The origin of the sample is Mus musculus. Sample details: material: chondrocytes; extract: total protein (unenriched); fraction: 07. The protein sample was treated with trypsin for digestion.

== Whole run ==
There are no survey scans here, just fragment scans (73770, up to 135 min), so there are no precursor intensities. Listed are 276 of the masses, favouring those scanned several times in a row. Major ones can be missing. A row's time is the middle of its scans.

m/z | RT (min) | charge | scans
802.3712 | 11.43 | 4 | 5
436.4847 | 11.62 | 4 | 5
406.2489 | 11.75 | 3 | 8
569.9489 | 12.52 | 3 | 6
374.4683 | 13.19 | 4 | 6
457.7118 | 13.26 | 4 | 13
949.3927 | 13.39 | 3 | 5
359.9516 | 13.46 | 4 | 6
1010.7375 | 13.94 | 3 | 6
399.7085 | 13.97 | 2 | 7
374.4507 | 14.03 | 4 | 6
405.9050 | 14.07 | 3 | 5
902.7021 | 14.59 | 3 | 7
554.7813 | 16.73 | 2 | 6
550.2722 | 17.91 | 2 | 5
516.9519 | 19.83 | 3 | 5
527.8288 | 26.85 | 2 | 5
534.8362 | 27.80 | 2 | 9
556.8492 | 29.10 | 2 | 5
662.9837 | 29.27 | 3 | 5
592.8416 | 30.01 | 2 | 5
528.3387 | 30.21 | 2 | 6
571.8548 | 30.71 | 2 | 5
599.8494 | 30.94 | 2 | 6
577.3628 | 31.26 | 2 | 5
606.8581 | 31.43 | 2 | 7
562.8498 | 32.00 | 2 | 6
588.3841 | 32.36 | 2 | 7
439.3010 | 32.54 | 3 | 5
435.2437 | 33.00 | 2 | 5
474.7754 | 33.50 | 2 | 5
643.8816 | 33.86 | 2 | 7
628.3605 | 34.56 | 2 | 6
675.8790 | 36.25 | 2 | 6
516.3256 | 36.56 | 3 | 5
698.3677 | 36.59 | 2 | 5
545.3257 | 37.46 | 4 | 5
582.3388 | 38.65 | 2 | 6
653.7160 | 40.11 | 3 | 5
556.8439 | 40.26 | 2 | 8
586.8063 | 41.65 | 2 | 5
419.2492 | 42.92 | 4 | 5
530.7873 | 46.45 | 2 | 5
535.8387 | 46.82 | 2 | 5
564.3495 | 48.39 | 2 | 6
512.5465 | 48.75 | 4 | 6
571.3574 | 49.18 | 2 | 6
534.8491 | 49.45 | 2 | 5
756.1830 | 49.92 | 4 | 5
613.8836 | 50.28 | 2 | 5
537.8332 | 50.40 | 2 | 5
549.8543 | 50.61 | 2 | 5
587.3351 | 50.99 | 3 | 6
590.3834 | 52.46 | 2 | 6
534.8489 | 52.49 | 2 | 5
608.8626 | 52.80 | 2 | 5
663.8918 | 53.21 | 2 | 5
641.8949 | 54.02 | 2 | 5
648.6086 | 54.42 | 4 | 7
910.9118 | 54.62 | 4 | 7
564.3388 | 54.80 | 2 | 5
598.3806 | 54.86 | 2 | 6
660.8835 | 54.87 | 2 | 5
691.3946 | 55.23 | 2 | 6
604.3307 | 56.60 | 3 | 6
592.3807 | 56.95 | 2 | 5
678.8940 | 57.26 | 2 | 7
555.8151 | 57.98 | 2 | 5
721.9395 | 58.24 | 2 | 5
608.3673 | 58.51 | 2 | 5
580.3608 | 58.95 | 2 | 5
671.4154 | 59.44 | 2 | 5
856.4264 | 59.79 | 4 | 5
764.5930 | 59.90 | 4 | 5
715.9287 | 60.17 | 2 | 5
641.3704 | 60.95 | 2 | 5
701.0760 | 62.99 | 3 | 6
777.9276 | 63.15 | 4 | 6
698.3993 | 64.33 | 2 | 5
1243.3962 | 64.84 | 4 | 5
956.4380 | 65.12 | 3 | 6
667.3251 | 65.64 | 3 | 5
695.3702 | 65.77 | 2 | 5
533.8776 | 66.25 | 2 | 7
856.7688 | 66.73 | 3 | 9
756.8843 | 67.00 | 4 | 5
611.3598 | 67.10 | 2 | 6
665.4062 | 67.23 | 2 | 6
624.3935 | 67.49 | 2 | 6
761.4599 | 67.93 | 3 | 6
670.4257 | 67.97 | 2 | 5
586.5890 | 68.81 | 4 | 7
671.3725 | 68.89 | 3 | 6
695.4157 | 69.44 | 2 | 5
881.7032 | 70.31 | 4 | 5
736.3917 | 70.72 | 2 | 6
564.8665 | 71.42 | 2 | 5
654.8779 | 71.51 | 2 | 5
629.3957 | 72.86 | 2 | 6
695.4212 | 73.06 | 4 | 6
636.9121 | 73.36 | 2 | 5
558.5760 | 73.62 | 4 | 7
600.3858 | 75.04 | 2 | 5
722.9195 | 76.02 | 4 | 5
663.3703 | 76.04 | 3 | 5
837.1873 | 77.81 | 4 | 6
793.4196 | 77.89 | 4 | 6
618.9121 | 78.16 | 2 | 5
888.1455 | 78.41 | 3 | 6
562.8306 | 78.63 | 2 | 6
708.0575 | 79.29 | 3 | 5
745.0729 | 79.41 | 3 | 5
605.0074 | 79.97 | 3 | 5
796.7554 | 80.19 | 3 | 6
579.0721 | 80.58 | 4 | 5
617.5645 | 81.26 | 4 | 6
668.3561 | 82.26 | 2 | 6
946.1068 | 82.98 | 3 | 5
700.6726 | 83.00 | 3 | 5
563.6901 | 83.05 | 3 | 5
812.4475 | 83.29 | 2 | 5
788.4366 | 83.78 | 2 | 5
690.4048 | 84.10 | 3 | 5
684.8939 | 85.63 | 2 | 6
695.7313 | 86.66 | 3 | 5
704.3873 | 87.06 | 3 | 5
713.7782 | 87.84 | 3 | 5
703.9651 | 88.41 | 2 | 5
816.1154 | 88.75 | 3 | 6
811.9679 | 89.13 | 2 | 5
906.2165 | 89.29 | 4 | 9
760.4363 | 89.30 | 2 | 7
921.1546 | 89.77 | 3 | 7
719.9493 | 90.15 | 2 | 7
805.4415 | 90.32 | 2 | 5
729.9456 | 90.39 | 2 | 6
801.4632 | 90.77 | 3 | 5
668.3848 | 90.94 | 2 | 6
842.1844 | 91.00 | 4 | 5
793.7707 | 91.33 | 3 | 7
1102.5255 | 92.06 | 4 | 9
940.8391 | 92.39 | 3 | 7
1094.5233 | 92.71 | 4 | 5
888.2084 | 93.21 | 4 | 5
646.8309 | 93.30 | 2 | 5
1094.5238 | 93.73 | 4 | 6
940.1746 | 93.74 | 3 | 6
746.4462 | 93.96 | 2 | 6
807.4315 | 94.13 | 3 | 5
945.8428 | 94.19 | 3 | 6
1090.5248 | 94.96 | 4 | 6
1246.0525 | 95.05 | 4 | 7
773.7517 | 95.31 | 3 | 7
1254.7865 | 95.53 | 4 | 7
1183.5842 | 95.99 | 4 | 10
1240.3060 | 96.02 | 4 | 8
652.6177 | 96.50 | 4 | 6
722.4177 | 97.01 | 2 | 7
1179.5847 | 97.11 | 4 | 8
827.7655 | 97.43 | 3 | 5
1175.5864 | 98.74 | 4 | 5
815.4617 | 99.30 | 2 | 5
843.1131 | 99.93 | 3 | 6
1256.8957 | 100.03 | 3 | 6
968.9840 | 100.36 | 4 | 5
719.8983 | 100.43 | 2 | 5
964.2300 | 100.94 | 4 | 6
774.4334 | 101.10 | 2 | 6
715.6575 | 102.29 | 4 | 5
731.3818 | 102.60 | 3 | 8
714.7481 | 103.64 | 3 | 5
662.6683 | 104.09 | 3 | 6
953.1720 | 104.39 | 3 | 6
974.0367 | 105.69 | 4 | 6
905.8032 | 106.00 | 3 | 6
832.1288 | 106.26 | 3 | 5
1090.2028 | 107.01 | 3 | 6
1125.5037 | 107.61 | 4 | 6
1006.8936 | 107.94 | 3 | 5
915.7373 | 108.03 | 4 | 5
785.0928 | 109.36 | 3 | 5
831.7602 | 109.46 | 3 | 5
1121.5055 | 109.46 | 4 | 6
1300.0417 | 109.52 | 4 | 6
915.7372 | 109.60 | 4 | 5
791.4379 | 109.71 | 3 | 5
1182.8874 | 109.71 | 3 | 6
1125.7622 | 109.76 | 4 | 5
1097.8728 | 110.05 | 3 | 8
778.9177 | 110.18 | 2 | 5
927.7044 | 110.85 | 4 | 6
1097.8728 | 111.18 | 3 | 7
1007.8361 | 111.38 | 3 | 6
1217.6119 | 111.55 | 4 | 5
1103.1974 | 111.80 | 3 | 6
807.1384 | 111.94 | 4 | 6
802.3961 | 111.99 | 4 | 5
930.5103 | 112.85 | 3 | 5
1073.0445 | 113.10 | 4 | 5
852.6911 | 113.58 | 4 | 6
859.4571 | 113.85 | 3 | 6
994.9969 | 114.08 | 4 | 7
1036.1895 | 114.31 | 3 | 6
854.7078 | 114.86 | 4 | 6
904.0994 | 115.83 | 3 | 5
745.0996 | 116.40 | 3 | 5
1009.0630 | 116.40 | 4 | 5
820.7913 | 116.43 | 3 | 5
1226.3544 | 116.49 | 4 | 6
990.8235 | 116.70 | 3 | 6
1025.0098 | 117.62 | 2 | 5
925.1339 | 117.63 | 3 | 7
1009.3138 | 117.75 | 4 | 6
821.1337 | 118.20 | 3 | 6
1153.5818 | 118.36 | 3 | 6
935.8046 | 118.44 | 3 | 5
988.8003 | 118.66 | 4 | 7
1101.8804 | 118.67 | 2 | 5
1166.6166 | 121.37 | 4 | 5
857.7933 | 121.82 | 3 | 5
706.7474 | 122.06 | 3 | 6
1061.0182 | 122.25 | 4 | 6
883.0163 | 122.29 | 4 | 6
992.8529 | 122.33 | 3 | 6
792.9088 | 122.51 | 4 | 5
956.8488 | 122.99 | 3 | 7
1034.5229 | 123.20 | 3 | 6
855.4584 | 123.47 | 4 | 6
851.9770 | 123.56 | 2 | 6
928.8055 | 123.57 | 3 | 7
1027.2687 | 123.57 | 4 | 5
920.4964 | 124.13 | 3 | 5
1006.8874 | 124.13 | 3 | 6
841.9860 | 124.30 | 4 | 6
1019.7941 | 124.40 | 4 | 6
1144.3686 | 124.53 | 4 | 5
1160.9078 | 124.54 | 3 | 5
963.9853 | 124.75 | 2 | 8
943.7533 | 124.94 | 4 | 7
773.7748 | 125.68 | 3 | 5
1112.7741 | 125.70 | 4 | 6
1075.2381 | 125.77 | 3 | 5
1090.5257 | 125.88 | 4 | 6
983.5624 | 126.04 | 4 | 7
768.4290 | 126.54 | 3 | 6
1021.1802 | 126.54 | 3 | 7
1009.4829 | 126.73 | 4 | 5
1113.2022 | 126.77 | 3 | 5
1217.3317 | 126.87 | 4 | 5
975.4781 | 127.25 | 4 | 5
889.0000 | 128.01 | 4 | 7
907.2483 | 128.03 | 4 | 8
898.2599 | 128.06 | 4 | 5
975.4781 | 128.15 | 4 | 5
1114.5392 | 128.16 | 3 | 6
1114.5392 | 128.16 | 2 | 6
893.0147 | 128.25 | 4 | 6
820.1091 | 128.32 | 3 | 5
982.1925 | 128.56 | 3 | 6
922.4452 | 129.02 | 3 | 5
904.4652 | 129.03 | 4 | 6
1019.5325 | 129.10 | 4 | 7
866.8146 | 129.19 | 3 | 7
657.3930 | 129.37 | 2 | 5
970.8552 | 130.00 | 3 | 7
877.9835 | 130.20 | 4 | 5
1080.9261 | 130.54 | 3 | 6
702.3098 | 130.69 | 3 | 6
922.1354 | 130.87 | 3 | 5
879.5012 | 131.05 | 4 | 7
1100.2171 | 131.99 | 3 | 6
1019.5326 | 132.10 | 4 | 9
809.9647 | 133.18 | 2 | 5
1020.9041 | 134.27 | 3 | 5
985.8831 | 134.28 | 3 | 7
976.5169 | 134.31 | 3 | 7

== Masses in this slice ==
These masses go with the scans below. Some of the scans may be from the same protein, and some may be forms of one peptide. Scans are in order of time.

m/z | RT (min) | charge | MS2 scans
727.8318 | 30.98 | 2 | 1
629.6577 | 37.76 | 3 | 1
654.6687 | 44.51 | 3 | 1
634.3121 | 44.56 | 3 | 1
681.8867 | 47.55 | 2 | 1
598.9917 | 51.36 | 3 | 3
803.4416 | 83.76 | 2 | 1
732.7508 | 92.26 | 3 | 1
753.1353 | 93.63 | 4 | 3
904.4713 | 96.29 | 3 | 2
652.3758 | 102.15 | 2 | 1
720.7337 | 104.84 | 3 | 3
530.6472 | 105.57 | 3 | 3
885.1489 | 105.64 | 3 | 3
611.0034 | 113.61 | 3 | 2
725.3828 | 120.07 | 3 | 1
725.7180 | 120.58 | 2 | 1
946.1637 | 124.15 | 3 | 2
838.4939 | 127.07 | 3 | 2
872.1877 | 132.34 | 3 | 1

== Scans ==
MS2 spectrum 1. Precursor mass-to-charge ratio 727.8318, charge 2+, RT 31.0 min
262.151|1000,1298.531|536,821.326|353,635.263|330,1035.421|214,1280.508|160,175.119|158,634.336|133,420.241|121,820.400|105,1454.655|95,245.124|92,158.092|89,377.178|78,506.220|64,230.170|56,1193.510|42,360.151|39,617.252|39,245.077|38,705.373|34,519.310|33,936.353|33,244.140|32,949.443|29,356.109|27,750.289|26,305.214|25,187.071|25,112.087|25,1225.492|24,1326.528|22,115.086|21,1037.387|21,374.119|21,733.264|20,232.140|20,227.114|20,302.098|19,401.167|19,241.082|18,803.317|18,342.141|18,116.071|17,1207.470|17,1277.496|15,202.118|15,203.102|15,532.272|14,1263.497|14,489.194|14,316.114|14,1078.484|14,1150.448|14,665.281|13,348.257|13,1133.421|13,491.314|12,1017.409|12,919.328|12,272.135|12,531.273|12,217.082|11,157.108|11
Identified fragments: 175.12 -> y_1, 262.15 -> y_2, 377.18 -> y_3, 506.22 -> y_4, 635.26 -> y_5, 750.29 -> y_6, 821.33 -> y_7, 936.35 -> y_8, 1035.42 -> y_9, 420.24 -> b_1, 519.31 -> b_2, 634.34 -> b_3, 705.37 -> b_4, 820.40 -> b_5, 949.44 -> b_6, 1078.48 -> b_7, 1193.51 -> b_8, 157.11 -> y_1-H2O, 158.09 -> y_1-NH3, 244.14 -> y_2-H2O, 245.12 -> y_2-NH3, 360.15 -> y_3-NH3, 489.19 -> y_4-NH3, 617.25 -> y_5-H2O, 733.26 -> y_6-NH3, 803.32 -> y_7-H2O, 919.33 -> y_8-NH3, 1017.41 -> y_9-H2O, 491.31 -> a_2, 1454.66 -> prec, 187.07 -> int DA, 217.08 -> int DE-CO, 245.08 -> int DE, 302.10 -> int DAD, 316.11 -> int ADE, 356.11 -> int DEE-H2O, 374.12 -> int DEE, 401.17 -> int VDAD, 112.09 -> imm R-NH3, 305.21 -> cleaved tag
Match: [TMTpro]-DVDADEEDSR
ID confidence: 0.99
Alternatives: -
Source protein: Eukaryotic translation initiation factor 2 subunit 2 (Eif2s2, Q99L45)

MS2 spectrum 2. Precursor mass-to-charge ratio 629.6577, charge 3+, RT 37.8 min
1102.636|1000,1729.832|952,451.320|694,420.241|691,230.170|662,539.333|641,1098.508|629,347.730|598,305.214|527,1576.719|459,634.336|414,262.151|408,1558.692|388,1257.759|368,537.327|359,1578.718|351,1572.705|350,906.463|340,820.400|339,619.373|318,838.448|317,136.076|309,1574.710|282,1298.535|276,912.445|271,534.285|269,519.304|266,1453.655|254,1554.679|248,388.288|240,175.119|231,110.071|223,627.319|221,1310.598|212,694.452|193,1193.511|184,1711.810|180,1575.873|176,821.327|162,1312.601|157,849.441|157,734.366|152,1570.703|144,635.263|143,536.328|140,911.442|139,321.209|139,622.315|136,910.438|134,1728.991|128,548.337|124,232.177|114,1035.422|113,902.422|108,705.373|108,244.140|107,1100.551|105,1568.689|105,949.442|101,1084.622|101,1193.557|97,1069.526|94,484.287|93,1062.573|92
Compared with scan 1, the neutral mass is about 432.30 Da heavier. Recurring here: that scan's b_1, b_3, b_4, b_5, b_6 and b_8. Moved by the same mass: scan 1's y_2 to 694.45 (y_3 here).
Identified fragments: 451.32 -> y_1, 694.45 -> y_3, 347.73 -> y_3^2+, 534.29 -> y_6^2+, 627.32 -> y_8^2+, 734.37 -> y_10^2+, 420.24 -> b_1, 634.34 -> b_3, 705.37 -> b_4, 820.40 -> b_5, 949.44 -> b_6, 1193.51 -> b_8, 305.21 -> cleaved tag
Match: [TMTpro]-DVDADEEDSRK[TMTpro]
ID confidence: 0.99
Alternatives: -
Source protein: Eukaryotic translation initiation factor 2 subunit 2 (Eif2s2, Q99L45)

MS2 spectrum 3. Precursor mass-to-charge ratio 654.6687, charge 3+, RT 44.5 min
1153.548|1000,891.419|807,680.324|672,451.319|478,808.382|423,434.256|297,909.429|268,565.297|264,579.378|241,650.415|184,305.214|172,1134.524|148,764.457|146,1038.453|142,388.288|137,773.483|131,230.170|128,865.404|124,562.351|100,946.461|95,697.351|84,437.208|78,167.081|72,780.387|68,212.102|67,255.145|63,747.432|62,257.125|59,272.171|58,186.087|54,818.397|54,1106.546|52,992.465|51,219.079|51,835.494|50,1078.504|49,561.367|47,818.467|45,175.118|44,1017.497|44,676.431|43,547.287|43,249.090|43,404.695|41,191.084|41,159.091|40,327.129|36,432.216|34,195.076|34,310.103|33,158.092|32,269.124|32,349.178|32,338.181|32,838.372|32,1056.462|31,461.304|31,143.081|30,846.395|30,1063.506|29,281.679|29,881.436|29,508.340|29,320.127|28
Identified fragments: 451.32 -> y_1, 579.38 -> y_2, 650.42 -> y_3, 764.46 -> y_4, 835.49 -> y_5, 434.26 -> b_1, 565.30 -> b_2, 680.32 -> b_3, 808.38 -> b_4, 909.43 -> b_5, 1056.46 -> b_6, 561.37 -> y_2-H2O, 562.35 -> y_2-NH3, 281.68 -> y_2-NH3^2+, 747.43 -> y_4-NH3, 818.47 -> y_5-NH3, 547.29 -> b_2-H2O, 891.42 -> b_5-H2O, 992.47 -> b_6-CH4SO, 1038.45 -> b_6-H2O, 1063.51 -> b_7-CH4SO, 780.39 -> a_4, 881.44 -> a_5, 143.08 -> int AA, 158.09 -> int AN-CO, 186.09 -> int AN, 191.08 -> int M[Oxidation]A-CO, 219.08 -> int M[Oxidation]A, 249.09 -> int TM[Oxidation], 257.13 -> int AAN, 320.13 -> int TM[Oxidation]A, 305.21 -> cleaved tag
Match: [TMTpro]-EMDQTM[Oxidation]AANAQK[TMTpro]
ID confidence: 0.99
Alternatives: -
Source protein: UMP-CMP kinase (Cmpk1, Q9DBP5)

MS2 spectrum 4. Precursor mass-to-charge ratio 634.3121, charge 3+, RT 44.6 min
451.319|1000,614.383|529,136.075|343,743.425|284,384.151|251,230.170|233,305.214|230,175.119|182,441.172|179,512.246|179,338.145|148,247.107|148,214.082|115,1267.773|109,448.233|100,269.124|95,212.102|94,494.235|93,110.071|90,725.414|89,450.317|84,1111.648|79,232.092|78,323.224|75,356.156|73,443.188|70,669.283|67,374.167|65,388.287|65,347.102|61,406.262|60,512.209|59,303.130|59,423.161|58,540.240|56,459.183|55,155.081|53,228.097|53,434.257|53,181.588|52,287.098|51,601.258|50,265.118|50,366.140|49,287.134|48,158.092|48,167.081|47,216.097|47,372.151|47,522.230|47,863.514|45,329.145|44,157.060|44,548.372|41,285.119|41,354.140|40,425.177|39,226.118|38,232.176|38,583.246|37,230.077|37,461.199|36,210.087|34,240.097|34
Identified fragments: 451.32 -> y_1, 614.38 -> y_2, 743.43 -> y_3, 232.09 -> b_3, 303.13 -> b_4, 374.17 -> b_5, 461.20 -> b_6, 725.41 -> y_3-H2O, 157.06 -> b_2-H2O, 214.08 -> b_3-H2O, 285.12 -> b_4-H2O, 356.16 -> b_5-H2O, 443.19 -> b_6-H2O, 601.26 -> b_8-H2O, 155.08 -> int PG, 212.10 -> int PGG, 216.10 -> int SGA, 226.12 -> int APG, 230.08 -> int GGD, 269.12 -> int PGGG, 287.10 -> int GGGD, 287.13 -> int SGAA, 329.15 -> int GDGV, 384.15 -> int PGGGD, 441.17 -> int PGGGDG, 136.08 -> imm Y, 305.21 -> cleaved tag
Match: SSGAASSAPGGGDGVEYK[TMTpro]
ID confidence: 0.90
Alternatives: -
Source protein: RNA-binding protein 15 (Rbm15, Q0VBL3)

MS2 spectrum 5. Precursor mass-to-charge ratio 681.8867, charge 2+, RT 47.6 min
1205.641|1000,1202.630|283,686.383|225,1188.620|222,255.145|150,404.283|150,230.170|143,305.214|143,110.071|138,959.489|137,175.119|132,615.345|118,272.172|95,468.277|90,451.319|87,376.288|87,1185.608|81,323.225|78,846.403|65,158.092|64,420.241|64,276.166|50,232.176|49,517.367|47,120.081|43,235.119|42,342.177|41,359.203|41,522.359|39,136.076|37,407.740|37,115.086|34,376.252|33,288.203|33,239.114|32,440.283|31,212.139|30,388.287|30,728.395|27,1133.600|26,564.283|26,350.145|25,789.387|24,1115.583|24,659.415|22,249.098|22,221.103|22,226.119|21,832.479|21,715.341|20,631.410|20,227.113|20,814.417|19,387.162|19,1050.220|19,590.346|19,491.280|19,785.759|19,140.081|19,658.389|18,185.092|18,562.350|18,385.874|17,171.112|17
Identified fragments: 175.12 -> y_1, 272.17 -> y_2, 359.20 -> y_3, 789.39 -> y_8, 846.40 -> y_9, 959.49 -> y_10, 404.28 -> b_1, 517.37 -> b_2, 631.41 -> b_4, 832.48 -> b_6, 158.09 -> y_1-NH3, 255.15 -> y_2-NH3, 342.18 -> y_3-NH3, 715.34 -> y_7-NH3, 376.29 -> a_1, 305.21 -> cleaved tag
Match: [TMTpro]-VLGGNSATSPR
ID confidence: 0.99
Alternatives: -
Source protein: TGF-beta-activated kinase 1 and MAP3K7-binding protein 2 (Tab2, Q99K90)

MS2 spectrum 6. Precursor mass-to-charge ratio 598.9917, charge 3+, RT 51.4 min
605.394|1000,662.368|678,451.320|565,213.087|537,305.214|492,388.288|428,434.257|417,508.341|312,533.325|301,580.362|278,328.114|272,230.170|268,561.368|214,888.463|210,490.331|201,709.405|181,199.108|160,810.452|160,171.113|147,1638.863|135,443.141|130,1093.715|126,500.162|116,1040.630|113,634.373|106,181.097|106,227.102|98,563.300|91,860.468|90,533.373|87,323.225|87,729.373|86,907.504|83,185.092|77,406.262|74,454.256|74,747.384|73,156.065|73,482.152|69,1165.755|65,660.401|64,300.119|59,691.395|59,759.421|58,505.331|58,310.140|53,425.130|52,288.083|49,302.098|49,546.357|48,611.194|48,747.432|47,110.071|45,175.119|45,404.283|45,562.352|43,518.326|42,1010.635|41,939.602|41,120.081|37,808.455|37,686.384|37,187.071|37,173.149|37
Identified fragments: 451.32 -> y_1, 580.36 -> y_2, 709.41 -> y_3, 810.45 -> y_4, 907.50 -> y_5, 454.26 -> y_5^2+, 434.26 -> b_1, 533.33 -> b_2, 662.37 -> b_3, 759.42 -> b_4, 888.46 -> b_5, 562.35 -> y_2-H2O, 691.40 -> y_3-H2O, 406.26 -> a_1, 505.33 -> a_2, 634.37 -> a_3, 860.47 -> a_5, 305.21 -> cleaved tag
Match: [TMTpro]-EVEPEPTEEK[TMTpro]
ID confidence: 0.99
Alternatives: -
Source protein: Eukaryotic translation initiation factor 2 subunit 2 (Eif2s2, Q99L45)

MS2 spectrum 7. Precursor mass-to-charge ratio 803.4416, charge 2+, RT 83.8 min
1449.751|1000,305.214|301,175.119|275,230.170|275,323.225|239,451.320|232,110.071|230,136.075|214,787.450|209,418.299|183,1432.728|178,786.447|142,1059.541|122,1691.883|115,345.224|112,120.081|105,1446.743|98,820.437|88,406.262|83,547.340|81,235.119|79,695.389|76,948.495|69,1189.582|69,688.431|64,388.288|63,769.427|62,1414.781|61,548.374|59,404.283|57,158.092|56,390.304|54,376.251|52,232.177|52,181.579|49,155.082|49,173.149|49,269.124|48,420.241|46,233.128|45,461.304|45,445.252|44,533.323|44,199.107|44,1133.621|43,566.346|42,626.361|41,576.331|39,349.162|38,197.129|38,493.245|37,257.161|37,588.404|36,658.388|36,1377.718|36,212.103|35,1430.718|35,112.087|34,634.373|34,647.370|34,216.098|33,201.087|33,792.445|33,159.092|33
Identified fragments: 175.12 -> y_1, 345.22 -> y_3, 658.39 -> y_6, 786.45 -> y_7, 1059.54 -> y_10, 418.30 -> b_1, 547.34 -> b_2, 634.37 -> b_3, 820.44 -> b_5, 948.50 -> b_6, 158.09 -> y_1-NH3, 257.16 -> y_2-NH3, 769.43 -> y_7-NH3, 390.30 -> a_1, 792.45 -> a_5, 112.09 -> imm R-NH3, 305.21 -> cleaved tag
Match: [TMTpro]-LESADQLAEAVR
ID confidence: 0.99
Alternatives: -
Source protein: eEF1A lysine and N-terminal methyltransferase (Mettl13, Q91YR5)

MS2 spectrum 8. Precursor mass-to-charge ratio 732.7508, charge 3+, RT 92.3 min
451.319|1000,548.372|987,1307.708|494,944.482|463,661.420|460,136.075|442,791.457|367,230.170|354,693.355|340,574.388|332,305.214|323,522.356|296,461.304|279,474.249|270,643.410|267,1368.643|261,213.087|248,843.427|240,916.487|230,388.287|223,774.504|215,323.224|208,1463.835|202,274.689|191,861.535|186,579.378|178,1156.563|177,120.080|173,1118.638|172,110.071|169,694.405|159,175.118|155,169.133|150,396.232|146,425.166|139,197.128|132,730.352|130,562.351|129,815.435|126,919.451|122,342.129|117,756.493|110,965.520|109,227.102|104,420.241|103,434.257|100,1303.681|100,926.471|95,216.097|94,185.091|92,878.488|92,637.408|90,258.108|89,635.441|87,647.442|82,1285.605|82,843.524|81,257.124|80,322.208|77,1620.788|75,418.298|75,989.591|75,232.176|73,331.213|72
Identified fragments: 451.32 -> y_1, 579.38 -> y_2, 694.41 -> y_3, 791.46 -> y_4, 396.23 -> y_4^2+, 878.49 -> y_5, 965.52 -> y_6, 461.30 -> b_2, 574.39 -> b_3, 661.42 -> b_4, 774.50 -> b_5, 861.54 -> b_6, 989.59 -> b_7, 1118.64 -> b_8, 562.35 -> y_2-NH3, 643.41 -> b_4-H2O, 756.49 -> b_5-H2O, 843.52 -> b_6-H2O, 305.21 -> cleaved tag
Match: [TMTpro]-GVISLSQELSSPDQK[TMTpro]
ID confidence: 0.99
Alternatives: -
Source protein: AP-4 complex subunit mu-1 (Ap4m1, Q9JKC7)

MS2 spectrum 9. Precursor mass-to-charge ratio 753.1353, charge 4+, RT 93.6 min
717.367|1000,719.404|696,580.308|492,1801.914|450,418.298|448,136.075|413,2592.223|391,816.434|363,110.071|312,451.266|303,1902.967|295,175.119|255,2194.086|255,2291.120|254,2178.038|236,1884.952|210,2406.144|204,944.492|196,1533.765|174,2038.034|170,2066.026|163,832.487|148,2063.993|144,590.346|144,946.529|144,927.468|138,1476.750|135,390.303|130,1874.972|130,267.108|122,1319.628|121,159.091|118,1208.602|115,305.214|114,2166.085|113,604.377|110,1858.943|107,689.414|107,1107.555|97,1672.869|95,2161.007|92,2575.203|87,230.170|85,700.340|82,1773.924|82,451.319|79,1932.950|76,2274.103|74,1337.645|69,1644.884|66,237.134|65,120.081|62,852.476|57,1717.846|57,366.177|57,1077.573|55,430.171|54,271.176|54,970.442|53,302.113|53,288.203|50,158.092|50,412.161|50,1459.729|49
Identified fragments: 175.12 -> y_1, 288.20 -> y_2, 451.27 -> y_3, 580.31 -> y_4, 717.37 -> y_5, 816.43 -> y_6, 944.49 -> y_7, 1107.56 -> y_8, 1208.60 -> y_9, 1337.65 -> y_10, 1533.77 -> y_12, 1932.95 -> y_15, 2063.99 -> y_16, 2178.04 -> y_17, 2291.12 -> y_18, 2406.14 -> y_19, 2592.22 -> y_20, 418.30 -> b_1, 604.38 -> b_2, 719.40 -> b_3, 832.49 -> b_4, 946.53 -> b_5, 1077.57 -> b_6, 1476.75 -> b_9, 1672.87 -> b_11, 1801.91 -> b_12, 1902.97 -> b_13, 2066.03 -> b_14, 2194.09 -> b_15, 158.09 -> y_1-NH3, 271.18 -> y_2-NH3, 700.34 -> y_5-NH3, 927.47 -> y_7-NH3, 1319.63 -> y_10-H2O, 2161.01 -> y_17-NH3, 2274.10 -> y_18-NH3, 2575.20 -> y_20-NH3, 1459.73 -> b_9-NH3, 1884.95 -> b_13-H2O, 390.30 -> a_1, 1644.88 -> a_11, 1773.92 -> a_12, 1874.97 -> a_13, 2038.03 -> a_14, 2166.09 -> a_15, 237.13 -> int VH, 267.11 -> int HE, 302.11 -> int WD, 366.18 -> int VHE, 412.16 -> int HEY-H2O, 430.17 -> int HEY, 110.07 -> imm H, 136.08 -> imm Y, 159.09 -> imm W, 305.21 -> cleaved tag
Match: [TMTpro]-IWDLNMENRPVETYQVHEYLR
ID confidence: 0.99
Alternatives: -
Source protein: Serine/threonine-protein phosphatase 2A 55 kDa regulatory subunit B alpha isoform (Ppp2r2a, Q6P1F6)

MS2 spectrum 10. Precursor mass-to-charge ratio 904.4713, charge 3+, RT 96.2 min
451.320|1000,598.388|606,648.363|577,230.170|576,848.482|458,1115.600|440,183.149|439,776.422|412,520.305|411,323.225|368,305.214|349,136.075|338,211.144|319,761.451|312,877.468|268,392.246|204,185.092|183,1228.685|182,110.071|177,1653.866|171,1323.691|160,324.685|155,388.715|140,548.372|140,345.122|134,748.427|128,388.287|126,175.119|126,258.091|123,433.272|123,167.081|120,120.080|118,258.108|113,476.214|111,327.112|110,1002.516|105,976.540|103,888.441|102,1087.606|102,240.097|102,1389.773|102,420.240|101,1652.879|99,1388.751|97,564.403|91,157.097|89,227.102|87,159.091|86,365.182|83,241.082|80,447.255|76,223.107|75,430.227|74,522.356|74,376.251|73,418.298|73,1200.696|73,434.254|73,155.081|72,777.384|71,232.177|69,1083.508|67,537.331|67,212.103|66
Identified fragments: 451.32 -> y_1, 598.39 -> y_2, 761.45 -> y_3, 848.48 -> y_4, 976.54 -> y_5, 1323.69 -> y_8, 392.25 -> b_1, 520.31 -> b_2, 648.36 -> b_3, 776.42 -> b_4, 1002.52 -> b_6, 1115.60 -> b_7, 1228.69 -> b_8, 888.44 -> b_5-NH3, 748.43 -> a_4, 1087.61 -> a_7, 1200.70 -> a_8, 157.10 -> int PS-CO, 167.08 -> int PS-H2O, 183.15 -> int PL-CO, 185.09 -> int PS, 211.14 -> int PL, 227.10 -> int EP, 240.10 -> int QE-H2O, 258.09 -> int C[Carbamidomethyl]P, 258.11 -> int QE, 327.11 -> int C[Carbamidomethyl]PS-H2O, 345.12 -> int C[Carbamidomethyl]PS, 476.21 -> int PSYQ, 120.08 -> imm F, 136.08 -> imm Y, 305.21 -> cleaved tag
Match: [TMTpro]-SQQQEPLLC[Carbamidomethyl]PSYQSYFK[TMTpro]
ID confidence: 0.99
Alternatives: -

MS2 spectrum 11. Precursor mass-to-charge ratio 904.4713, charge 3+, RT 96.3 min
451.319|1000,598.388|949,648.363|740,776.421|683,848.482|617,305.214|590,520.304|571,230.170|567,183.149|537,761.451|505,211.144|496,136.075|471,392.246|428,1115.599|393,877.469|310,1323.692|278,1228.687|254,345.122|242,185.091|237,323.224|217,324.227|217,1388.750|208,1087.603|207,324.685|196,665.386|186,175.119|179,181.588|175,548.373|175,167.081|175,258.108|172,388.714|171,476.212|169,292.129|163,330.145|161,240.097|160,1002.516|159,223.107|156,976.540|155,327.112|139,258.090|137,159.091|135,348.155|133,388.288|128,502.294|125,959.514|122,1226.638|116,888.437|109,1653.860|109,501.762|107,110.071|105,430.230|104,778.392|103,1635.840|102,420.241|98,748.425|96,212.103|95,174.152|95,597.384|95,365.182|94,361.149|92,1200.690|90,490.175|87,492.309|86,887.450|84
Same precursor as scan 10 and at about the same time. Shared peaks include that scan's b_7, b_8, y_1, y_2, y_3, y_4, y_5 and y_8.
Identified fragments: 451.32 -> y_1, 598.39 -> y_2, 761.45 -> y_3, 848.48 -> y_4, 976.54 -> y_5, 1226.64 -> y_7, 1323.69 -> y_8, 392.25 -> b_1, 520.30 -> b_2, 648.36 -> b_3, 776.42 -> b_4, 1002.52 -> b_6, 1115.60 -> b_7, 1228.69 -> b_8, 959.51 -> y_5-NH3, 502.29 -> b_2-H2O, 887.45 -> b_5-H2O, 888.44 -> b_5-NH3, 492.31 -> a_2, 748.43 -> a_4, 1087.60 -> a_7, 1200.69 -> a_8, 167.08 -> int PS-H2O, 183.15 -> int PL-CO, 185.09 -> int PS, 211.14 -> int PL, 240.10 -> int QE-H2O, 258.09 -> int C[Carbamidomethyl]P, 258.11 -> int QE, 292.13 -> int YQ, 324.23 -> int PLL, 327.11 -> int C[Carbamidomethyl]PS-H2O, 330.15 -> int PSY-H2O, 345.12 -> int C[Carbamidomethyl]PS, 348.16 -> int PSY, 476.21 -> int PSYQ, 136.08 -> imm Y, 305.21 -> cleaved tag
Match: [TMTpro]-SQQQEPLLC[Carbamidomethyl]PSYQSYFK[TMTpro]
ID confidence: 0.99
Alternatives: -

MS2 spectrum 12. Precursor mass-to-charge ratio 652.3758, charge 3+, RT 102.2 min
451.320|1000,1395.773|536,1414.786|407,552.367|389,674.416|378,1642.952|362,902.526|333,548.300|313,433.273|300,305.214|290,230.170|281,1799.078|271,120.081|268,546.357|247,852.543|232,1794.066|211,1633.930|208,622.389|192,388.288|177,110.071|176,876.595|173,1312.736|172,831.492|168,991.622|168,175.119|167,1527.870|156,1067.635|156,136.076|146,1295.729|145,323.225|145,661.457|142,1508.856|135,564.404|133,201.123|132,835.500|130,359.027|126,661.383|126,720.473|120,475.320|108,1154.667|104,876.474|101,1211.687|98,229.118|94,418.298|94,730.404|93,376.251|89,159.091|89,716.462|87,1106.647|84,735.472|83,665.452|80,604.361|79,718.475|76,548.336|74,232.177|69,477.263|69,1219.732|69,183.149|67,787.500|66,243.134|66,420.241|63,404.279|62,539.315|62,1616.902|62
Identified fragments: 451.32 -> y_1, 552.37 -> y_2, 665.45 -> y_3, 433.27 -> b_1, 546.36 -> b_2, 674.42 -> b_3, 787.50 -> b_4, 902.53 -> b_5, 305.21 -> cleaved tag
Match: [TMTpro]-QLQIDIDC[Carbamidomethyl]LTK[TMTpro]
ID confidence: 0.99
Alternatives: -
Source protein: TGF-beta-activated kinase 1 and MAP3K7-binding protein 2 (Tab2, Q99K90)

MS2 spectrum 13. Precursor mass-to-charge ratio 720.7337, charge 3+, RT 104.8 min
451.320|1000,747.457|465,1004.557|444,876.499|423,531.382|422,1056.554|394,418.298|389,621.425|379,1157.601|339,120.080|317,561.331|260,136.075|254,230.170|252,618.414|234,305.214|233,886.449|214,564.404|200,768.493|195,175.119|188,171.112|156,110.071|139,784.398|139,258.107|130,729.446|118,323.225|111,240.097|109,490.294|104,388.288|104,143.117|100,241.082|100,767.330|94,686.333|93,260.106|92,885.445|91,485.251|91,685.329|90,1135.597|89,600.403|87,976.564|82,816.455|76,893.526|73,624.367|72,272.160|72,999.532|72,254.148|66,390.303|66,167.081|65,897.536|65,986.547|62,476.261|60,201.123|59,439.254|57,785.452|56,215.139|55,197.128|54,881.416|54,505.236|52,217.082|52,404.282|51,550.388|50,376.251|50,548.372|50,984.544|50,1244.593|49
Identified fragments: 451.32 -> y_1, 564.40 -> y_2, 621.43 -> y_3, 768.49 -> y_4, 897.54 -> y_5, 418.30 -> b_1, 531.38 -> b_2, 618.41 -> b_3, 747.46 -> b_4, 876.50 -> b_5, 1004.56 -> b_6, 1135.60 -> b_7, 600.40 -> b_3-H2O, 729.45 -> b_4-H2O, 986.55 -> b_6-H2O, 390.30 -> a_1, 976.56 -> a_6, 143.12 -> int GI-CO, 171.11 -> int GI, 201.12 -> int IS, 217.08 -> int SE, 240.10 -> int EQ-H2O, 258.11 -> int EQ, 260.11 -> int QM, 120.08 -> imm F, 305.21 -> cleaved tag
Match: [TMTpro]-LISEEQMQEFGIK[TMTpro]
ID confidence: 0.99
Alternatives: -
Source protein: RNA-binding protein 12B-B (Rbm12b2, Q66JV4)

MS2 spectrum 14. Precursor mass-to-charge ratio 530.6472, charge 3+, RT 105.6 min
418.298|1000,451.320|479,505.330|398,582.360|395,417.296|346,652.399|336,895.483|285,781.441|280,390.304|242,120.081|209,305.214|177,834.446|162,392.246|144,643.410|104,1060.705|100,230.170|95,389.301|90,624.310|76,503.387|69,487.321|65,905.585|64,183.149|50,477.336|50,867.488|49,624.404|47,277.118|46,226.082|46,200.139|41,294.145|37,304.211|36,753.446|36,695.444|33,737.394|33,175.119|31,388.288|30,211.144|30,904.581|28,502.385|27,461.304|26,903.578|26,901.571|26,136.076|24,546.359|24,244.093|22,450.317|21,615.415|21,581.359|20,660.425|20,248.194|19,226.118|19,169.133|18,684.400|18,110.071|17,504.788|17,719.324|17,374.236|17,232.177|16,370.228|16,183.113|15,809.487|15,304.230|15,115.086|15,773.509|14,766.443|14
Identified fragments: 451.32 -> y_1, 582.36 -> y_2, 695.44 -> y_3, 809.49 -> y_4, 392.25 -> b_1, 505.33 -> b_2, 652.40 -> b_3, 781.44 -> b_4, 895.48 -> b_5, 487.32 -> b_2-H2O, 477.34 -> a_2, 624.40 -> a_3, 753.45 -> a_4, 867.49 -> a_5, 226.08 -> int EN-H2O, 244.09 -> int EN, 277.12 -> int FE, 120.08 -> imm F, 305.21 -> cleaved tag
Match: [TMTpro]-SIFENLMK[TMTpro]
ID confidence: 0.95
Alternatives: -
Source protein: Phosphatidylinositol-3,5-bisphosphate 3-phosphatase MTMR2 (Mtmr2, Q9Z2D1)

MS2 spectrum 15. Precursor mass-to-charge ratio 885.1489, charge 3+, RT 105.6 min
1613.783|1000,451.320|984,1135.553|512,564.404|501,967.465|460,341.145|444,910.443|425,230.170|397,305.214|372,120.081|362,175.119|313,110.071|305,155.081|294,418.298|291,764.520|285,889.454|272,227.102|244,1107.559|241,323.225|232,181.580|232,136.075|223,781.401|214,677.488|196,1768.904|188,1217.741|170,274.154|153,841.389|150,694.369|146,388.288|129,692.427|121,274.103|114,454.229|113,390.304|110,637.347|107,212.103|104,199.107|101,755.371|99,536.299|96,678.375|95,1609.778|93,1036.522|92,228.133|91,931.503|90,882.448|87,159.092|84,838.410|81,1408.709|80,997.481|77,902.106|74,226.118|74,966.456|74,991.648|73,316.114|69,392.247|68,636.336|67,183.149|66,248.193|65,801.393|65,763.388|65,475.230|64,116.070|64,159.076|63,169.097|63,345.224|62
Identified fragments: 451.32 -> y_1, 564.40 -> y_2, 677.49 -> y_3, 764.52 -> y_4, 991.65 -> y_6, 1217.74 -> y_8, 536.30 -> b_3, 637.35 -> b_4, 694.37 -> b_5, 781.40 -> b_6, 910.44 -> b_7, 967.47 -> b_8, 1135.55 -> b_10, 763.39 -> b_6-H2O, 882.45 -> a_7, 1107.56 -> a_10, 226.12 -> int GPA, 274.10 -> int GSE, 341.15 -> int PEN, 454.23 -> int PENL, 120.08 -> imm F, 305.21 -> cleaved tag
Match: [TMTpro]-GSSTGSEGPAPGFPENLSLLK[TMTpro]
ID confidence: 0.98
Alternatives: -
Source protein: 2-aminoethanethiol dioxygenase (Ado, Q6PDY2)

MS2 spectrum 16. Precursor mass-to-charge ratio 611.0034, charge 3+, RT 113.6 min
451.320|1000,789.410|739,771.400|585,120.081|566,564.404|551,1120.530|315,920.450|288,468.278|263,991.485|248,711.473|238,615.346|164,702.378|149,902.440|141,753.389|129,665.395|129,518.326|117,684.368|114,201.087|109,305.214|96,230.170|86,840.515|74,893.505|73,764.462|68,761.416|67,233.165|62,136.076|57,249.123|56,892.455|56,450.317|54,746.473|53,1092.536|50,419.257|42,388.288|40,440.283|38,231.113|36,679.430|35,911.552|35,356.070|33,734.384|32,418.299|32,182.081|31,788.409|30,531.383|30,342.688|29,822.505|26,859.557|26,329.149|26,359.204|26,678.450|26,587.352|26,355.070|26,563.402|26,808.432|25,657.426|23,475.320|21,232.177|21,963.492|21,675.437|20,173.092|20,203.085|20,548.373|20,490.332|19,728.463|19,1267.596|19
Identified fragments: 451.32 -> y_1, 564.40 -> y_2, 711.47 -> y_3, 840.52 -> y_4, 911.55 -> y_5, 468.28 -> b_1, 615.35 -> b_2, 702.38 -> b_3, 789.41 -> b_4, 920.45 -> b_5, 991.49 -> b_6, 1120.53 -> b_7, 1267.60 -> b_8, 822.51 -> y_4-H2O, 684.37 -> b_3-H2O, 771.40 -> b_4-H2O, 902.44 -> b_5-H2O, 440.28 -> a_1, 587.35 -> a_2, 761.42 -> a_4, 892.46 -> a_5, 963.49 -> a_6, 1092.54 -> a_7, 173.09 -> int AE-CO, 201.09 -> int AE, 203.09 -> int MA, 120.08 -> imm F, 136.08 -> imm Y, 305.21 -> cleaved tag
Match: [TMTpro]-YFSSMAEFLK[TMTpro]
ID confidence: 0.99
Alternatives: -
Source protein: U4/U6 small nuclear ribonucleoprotein Prp31 (Prpf31, Q8CCF0)
Probably mixed in: [TMTpro]-VAISAIYMDLK[TMTpro] (3+, m/z 611.37): 475.32 -> b_2, 675.44 -> b_4, 679.43 -> y_3, 746.47 -> b_5, 859.56 -> b_6

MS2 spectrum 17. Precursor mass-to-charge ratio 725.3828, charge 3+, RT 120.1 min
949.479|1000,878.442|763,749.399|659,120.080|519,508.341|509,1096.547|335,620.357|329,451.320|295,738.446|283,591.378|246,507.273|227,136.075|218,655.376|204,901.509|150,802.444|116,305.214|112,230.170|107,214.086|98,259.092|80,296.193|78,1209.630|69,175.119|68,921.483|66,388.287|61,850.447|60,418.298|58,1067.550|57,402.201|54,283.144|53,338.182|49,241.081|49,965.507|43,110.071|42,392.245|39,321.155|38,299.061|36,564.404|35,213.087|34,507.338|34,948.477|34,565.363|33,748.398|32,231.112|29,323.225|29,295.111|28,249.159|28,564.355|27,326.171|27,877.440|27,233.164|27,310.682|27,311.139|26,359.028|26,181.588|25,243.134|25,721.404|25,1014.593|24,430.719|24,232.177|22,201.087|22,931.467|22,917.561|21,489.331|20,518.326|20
Identified fragments: 451.32 -> y_1, 508.34 -> y_2, 655.38 -> y_3, 802.44 -> y_4, 965.51 -> y_5, 392.25 -> b_1, 507.27 -> b_2, 620.36 -> b_3, 749.40 -> b_4, 878.44 -> b_5, 949.48 -> b_6, 1096.55 -> b_7, 1209.63 -> b_8, 591.38 -> y_3-CH4SO, 738.45 -> y_4-CH4SO, 901.51 -> y_5-CH4SO, 948.48 -> y_5-NH3, 1014.59 -> y_6-CH4SO, 931.47 -> b_6-H2O, 721.40 -> a_4, 850.45 -> a_5, 921.48 -> a_6, 201.09 -> int EA, 241.08 -> int EE-H2O, 243.13 -> int LE, 259.09 -> int EE, 283.14 -> int YF-CO, 295.11 -> int FM[Oxidation], 311.14 -> int YF, 120.08 -> imm F, 136.08 -> imm Y, 305.21 -> cleaved tag
Match: [TMTpro]-SDLEEAFLYFM[Oxidation]GK[TMTpro]
ID confidence: 0.99
Alternatives: -
Source protein: ADP-dependent glucokinase (Adpgk, Q8VDL4)

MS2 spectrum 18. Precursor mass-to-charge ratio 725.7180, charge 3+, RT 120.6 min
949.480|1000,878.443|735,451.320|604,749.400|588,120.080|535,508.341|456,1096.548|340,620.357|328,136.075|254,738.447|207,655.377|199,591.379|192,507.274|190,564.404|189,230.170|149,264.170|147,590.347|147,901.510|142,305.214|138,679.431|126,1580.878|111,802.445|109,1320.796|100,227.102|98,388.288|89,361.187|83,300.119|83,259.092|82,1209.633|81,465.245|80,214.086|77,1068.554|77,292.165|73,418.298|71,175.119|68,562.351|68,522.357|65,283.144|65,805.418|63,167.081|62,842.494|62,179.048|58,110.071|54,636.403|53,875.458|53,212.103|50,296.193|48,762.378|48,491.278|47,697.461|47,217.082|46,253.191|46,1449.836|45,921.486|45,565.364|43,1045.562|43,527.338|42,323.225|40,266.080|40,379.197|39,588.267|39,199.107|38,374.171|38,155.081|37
Identified fragments: 451.32 -> y_1, 508.34 -> y_2, 655.38 -> y_3, 802.45 -> y_4, 507.27 -> b_2, 620.36 -> b_3, 749.40 -> b_4, 878.44 -> b_5, 949.48 -> b_6, 1096.55 -> b_7, 1209.63 -> b_8, 591.38 -> y_3-CH4SO, 738.45 -> y_4-CH4SO, 901.51 -> y_5-CH4SO, 921.49 -> a_6, 1068.55 -> a_7, 259.09 -> int EE, 120.08 -> imm F, 136.08 -> imm Y, 305.21 -> cleaved tag
Match: [TMTpro]-SDLEEAFLYFM[Oxidation]GK[TMTpro] at M+1
ID confidence: 0.99
Alternatives: -
Source protein: ADP-dependent glucokinase (Adpgk, Q8VDL4)

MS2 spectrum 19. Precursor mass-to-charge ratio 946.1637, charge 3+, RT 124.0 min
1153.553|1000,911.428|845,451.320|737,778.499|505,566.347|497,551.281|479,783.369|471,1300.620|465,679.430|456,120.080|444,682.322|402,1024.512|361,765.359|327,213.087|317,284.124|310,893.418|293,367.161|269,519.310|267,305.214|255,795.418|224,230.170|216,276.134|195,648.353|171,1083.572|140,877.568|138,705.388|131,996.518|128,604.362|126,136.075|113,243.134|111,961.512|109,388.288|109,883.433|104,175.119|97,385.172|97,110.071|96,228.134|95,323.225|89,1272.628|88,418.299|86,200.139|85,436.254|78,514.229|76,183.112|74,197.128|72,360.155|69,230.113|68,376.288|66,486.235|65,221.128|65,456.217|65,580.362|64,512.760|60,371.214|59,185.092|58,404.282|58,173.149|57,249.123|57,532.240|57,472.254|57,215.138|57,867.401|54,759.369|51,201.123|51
Identified fragments: 451.32 -> y_1, 566.35 -> y_2, 679.43 -> y_3, 778.50 -> y_4, 877.57 -> y_5, 436.25 -> b_1, 551.28 -> b_2, 682.32 -> b_3, 783.37 -> b_4, 911.43 -> b_5, 1024.51 -> b_6, 1153.55 -> b_7, 1300.62 -> b_8, 765.36 -> b_4-H2O, 893.42 -> b_5-H2O, 883.43 -> a_5, 996.52 -> a_6, 1272.63 -> a_8, 185.09 -> int PD-CO, 200.14 -> int QV-CO, 213.09 -> int PD, 215.14 -> int LE-CO, 221.13 -> int TF-CO, 228.13 -> int QV, 230.11 -> int TQ, 243.13 -> int LE, 249.12 -> int TF, 276.13 -> int FQ, 284.12 -> int PDA, 360.16 -> int FPD, 385.17 -> int PDAT, 532.24 -> int PDATF, 120.08 -> imm F, 305.21 -> cleaved tag
Match: [TMTpro]-MDMTQLEFPDATFQVVLDK[TMTpro]
ID confidence: 0.99
Alternatives: -
Source protein: eEF1A lysine and N-terminal methyltransferase (Mettl13, Q91YR5)

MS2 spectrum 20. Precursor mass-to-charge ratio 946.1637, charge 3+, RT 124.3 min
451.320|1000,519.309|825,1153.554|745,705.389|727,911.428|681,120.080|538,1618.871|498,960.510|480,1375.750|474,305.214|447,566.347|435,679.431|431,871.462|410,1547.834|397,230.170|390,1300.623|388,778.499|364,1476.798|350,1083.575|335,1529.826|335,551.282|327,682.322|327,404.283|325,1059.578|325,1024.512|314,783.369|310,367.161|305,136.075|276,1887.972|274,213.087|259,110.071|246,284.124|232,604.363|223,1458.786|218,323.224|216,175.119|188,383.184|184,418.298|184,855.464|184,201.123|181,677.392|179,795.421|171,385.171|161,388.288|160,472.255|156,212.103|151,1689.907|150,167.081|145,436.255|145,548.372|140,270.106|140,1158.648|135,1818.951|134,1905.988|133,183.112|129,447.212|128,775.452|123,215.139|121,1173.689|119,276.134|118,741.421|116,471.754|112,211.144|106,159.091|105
The same precursor as scan 19 and at about the same time. Shared peaks include that scan's b_5, b_6, b_7, b_8, y_1, y_2, y_3 and y_4.
Identified fragments: 451.32 -> y_1, 566.35 -> y_2, 679.43 -> y_3, 778.50 -> y_4, 436.26 -> b_1, 551.28 -> b_2, 682.32 -> b_3, 783.37 -> b_4, 911.43 -> b_5, 1024.51 -> b_6, 1153.55 -> b_7, 1300.62 -> b_8, 284.12 -> int PDA, 385.17 -> int PDAT, 120.08 -> imm F, 305.21 -> cleaved tag
Match: [TMTpro]-MDMTQLEFPDATFQVVLDK[TMTpro]
ID confidence: 0.99
Alternatives: -
Source protein: eEF1A lysine and N-terminal methyltransferase (Mettl13, Q91YR5)

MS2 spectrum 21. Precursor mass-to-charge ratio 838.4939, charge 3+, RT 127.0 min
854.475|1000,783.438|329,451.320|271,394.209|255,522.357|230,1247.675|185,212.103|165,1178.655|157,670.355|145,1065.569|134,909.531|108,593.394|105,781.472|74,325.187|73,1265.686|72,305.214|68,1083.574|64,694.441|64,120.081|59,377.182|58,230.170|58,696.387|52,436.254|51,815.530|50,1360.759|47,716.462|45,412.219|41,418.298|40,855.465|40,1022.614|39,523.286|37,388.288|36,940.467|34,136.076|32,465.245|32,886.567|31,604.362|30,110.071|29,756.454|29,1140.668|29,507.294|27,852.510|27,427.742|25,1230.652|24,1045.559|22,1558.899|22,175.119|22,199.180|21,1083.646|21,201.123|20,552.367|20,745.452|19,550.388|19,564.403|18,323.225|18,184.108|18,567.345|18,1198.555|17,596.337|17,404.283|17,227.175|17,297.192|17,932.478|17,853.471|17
Identified fragments: 451.32 -> y_1, 522.36 -> y_2, 593.39 -> y_3, 694.44 -> y_4, 781.47 -> y_5, 852.51 -> y_6, 909.53 -> y_7, 1022.61 -> y_8, 436.25 -> b_1, 523.29 -> b_2, 670.36 -> b_3, 783.44 -> b_4, 854.48 -> b_5, 1065.57 -> b_7, 1178.66 -> b_8, 1265.69 -> b_9, 1247.68 -> b_9-H2O, 1360.76 -> b_10-H2O, 184.11 -> int PN-CO, 199.18 -> int II-CO, 201.12 -> int LS, 212.10 -> int PN, 227.18 -> int II, 325.19 -> int PNL, 412.22 -> int PNLS, 120.08 -> imm F, 305.21 -> cleaved tag
Match: [TMTpro]-MSFIAPNLSIIIGASTAAK[TMTpro]
ID confidence: 0.99
Alternatives: -
Source protein: U4/U6 small nuclear ribonucleoprotein Prp31 (Prpf31, Q8CCF0)

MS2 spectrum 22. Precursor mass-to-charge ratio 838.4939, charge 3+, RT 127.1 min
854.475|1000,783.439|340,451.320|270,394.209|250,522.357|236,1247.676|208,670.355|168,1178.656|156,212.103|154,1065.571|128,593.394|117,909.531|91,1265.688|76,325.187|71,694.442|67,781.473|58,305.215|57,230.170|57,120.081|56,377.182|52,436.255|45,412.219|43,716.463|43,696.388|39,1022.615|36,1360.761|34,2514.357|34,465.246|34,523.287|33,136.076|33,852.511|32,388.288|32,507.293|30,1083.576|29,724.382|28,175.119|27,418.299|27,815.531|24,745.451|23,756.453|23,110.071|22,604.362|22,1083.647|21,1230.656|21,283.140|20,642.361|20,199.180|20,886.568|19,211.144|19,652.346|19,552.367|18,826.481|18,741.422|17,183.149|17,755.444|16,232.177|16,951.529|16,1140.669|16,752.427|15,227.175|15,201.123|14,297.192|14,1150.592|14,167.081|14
Same precursor as scan 21 and at about the same time. The peaks in common include scan 21's y_1, y_2, y_3, y_4, y_5, y_6, y_7 and y_8.
Identified fragments: 451.32 -> y_1, 522.36 -> y_2, 593.39 -> y_3, 694.44 -> y_4, 781.47 -> y_5, 852.51 -> y_6, 909.53 -> y_7, 1022.62 -> y_8, 436.26 -> b_1, 523.29 -> b_2, 670.36 -> b_3, 783.44 -> b_4, 854.48 -> b_5, 951.53 -> b_6, 1065.57 -> b_7, 1178.66 -> b_8, 1265.69 -> b_9, 652.35 -> b_3-H2O, 1247.68 -> b_9-H2O, 1360.76 -> b_10-H2O, 642.36 -> a_3, 755.44 -> a_4, 826.48 -> a_5, 199.18 -> int II-CO, 201.12 -> int LS, 212.10 -> int PN, 227.18 -> int II, 283.14 -> int APN, 325.19 -> int PNL, 412.22 -> int PNLS, 120.08 -> imm F, 305.22 -> cleaved tag
Match: [TMTpro]-MSFIAPNLSIIIGASTAAK[TMTpro]
ID confidence: 0.99
Alternatives: -
Source protein: U4/U6 small nuclear ribonucleoprotein Prp31 (Prpf31, Q8CCF0)

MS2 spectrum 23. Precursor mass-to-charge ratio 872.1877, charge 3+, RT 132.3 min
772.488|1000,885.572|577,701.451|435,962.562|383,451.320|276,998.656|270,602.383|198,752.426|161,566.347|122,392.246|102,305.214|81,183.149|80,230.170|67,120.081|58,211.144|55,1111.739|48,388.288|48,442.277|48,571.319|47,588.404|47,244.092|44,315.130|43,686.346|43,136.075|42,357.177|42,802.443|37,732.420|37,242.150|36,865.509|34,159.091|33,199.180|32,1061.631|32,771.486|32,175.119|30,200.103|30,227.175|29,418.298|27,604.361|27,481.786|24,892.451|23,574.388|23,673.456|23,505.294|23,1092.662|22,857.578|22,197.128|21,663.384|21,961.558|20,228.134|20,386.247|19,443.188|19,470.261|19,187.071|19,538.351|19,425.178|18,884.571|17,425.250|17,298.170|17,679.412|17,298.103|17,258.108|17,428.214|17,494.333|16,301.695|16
Identified fragments: 451.32 -> y_1, 566.35 -> y_2, 752.43 -> y_3, 865.51 -> y_4, 962.56 -> y_5, 481.79 -> y_5^2+, 1061.63 -> y_6, 392.25 -> b_1, 602.38 -> b_3, 701.45 -> b_4, 772.49 -> b_5, 885.57 -> b_6, 998.66 -> b_7, 1111.74 -> b_8, 574.39 -> a_3, 673.46 -> a_4, 857.58 -> a_6, 183.15 -> int PL-CO, 187.07 -> int DA, 197.13 -> int VP, 199.18 -> int II-CO, 200.10 -> int AQ, 211.14 -> int PL, 227.18 -> int II, 228.13 -> int QV, 242.15 -> int IQ, 244.09 -> int QD, 315.13 -> int QDA, 357.18 -> int IQD, 428.21 -> int IQDA, 443.19 -> int QDAQ, 470.26 -> int IIQD, 494.33 -> int PLVAI, 159.09 -> imm W, 305.21 -> cleaved tag
Match: [TMTpro]-SPLVAIIIQDAQVPLWDK[TMTpro]
ID confidence: 0.99
Alternatives: -
Source protein: Interleukin-4 receptor subunit alpha (Il4r, P16382)

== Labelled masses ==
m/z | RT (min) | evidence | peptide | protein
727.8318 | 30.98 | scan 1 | [TMTpro]-DVDADEEDSR | Eif2s2
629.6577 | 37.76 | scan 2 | [TMTpro]-DVDADEEDSRK[TMTpro] | Eif2s2
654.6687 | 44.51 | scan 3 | [TMTpro]-EMDQTM[Oxidation]AANAQK[TMTpro] | Cmpk1
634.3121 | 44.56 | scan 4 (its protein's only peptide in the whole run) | SSGAASSAPGGGDGVEYK[TMTpro] | Rbm15 (rests on one peptide)
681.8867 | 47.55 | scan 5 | [TMTpro]-VLGGNSATSPR | Tab2
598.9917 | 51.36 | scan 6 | [TMTpro]-EVEPEPTEEK[TMTpro] | Eif2s2
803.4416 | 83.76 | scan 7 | [TMTpro]-LESADQLAEAVR | Mettl13
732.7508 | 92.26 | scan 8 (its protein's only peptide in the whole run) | [TMTpro]-GVISLSQELSSPDQK[TMTpro] | Ap4m1 (rests on one peptide)
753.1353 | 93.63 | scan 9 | [TMTpro]-IWDLNMENRPVETYQVHEYLR | Ppp2r2a
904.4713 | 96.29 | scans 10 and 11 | [TMTpro]-SQQQEPLLC[Carbamidomethyl]PSYQSYFK[TMTpro] | -
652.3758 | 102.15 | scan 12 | [TMTpro]-QLQIDIDC[Carbamidomethyl]LTK[TMTpro] | Tab2
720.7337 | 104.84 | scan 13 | [TMTpro]-LISEEQMQEFGIK[TMTpro] | Rbm12b2
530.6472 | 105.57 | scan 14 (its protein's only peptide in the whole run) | [TMTpro]-SIFENLMK[TMTpro] | Mtmr2 (rests on one peptide)
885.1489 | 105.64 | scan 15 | [TMTpro]-GSSTGSEGPAPGFPENLSLLK[TMTpro] | Ado
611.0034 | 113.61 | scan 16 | [TMTpro]-YFSSMAEFLK[TMTpro] | Prpf31
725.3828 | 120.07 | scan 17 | [TMTpro]-SDLEEAFLYFM[Oxidation]GK[TMTpro] | Adpgk
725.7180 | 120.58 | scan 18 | [TMTpro]-SDLEEAFLYFM[Oxidation]GK[TMTpro] at M+1 | Adpgk
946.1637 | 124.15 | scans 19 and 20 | [TMTpro]-MDMTQLEFPDATFQVVLDK[TMTpro] | Mettl13
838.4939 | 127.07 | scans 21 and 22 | [TMTpro]-MSFIAPNLSIIIGASTAAK[TMTpro] | Prpf31
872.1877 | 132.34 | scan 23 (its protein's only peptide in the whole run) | [TMTpro]-SPLVAIIIQDAQVPLWDK[TMTpro] | Il4r (rests on one peptide)

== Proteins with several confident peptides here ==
- Scans 1, 2 and 6: 3 peptides of Eukaryotic translation initiation factor 2 subunit 2 (Eif2s2, Q99L45). These scans cover residues 43-63 of its 331 residues.
- Scans 5 and 12: 2 peptides of TGF-beta-activated kinase 1 and MAP3K7-binding protein 2 (Tab2, Q99K90). These scans cover residues 442-452 and 601-611 of its 693 residues.
- Scans 7, 19 and 20: 2 peptides of eEF1A lysine and N-terminal methyltransferase (Mettl13, Q91YR5). These scans cover residues 103-121 and 236-247 of its 698 residues.
- Scans 16, 21 and 22: 2 peptides of U4/U6 small nuclear ribonucleoprotein Prp31 (Prpf31, Q8CCF0). These scans cover residues 212-230 and 479-488 of its 499 residues.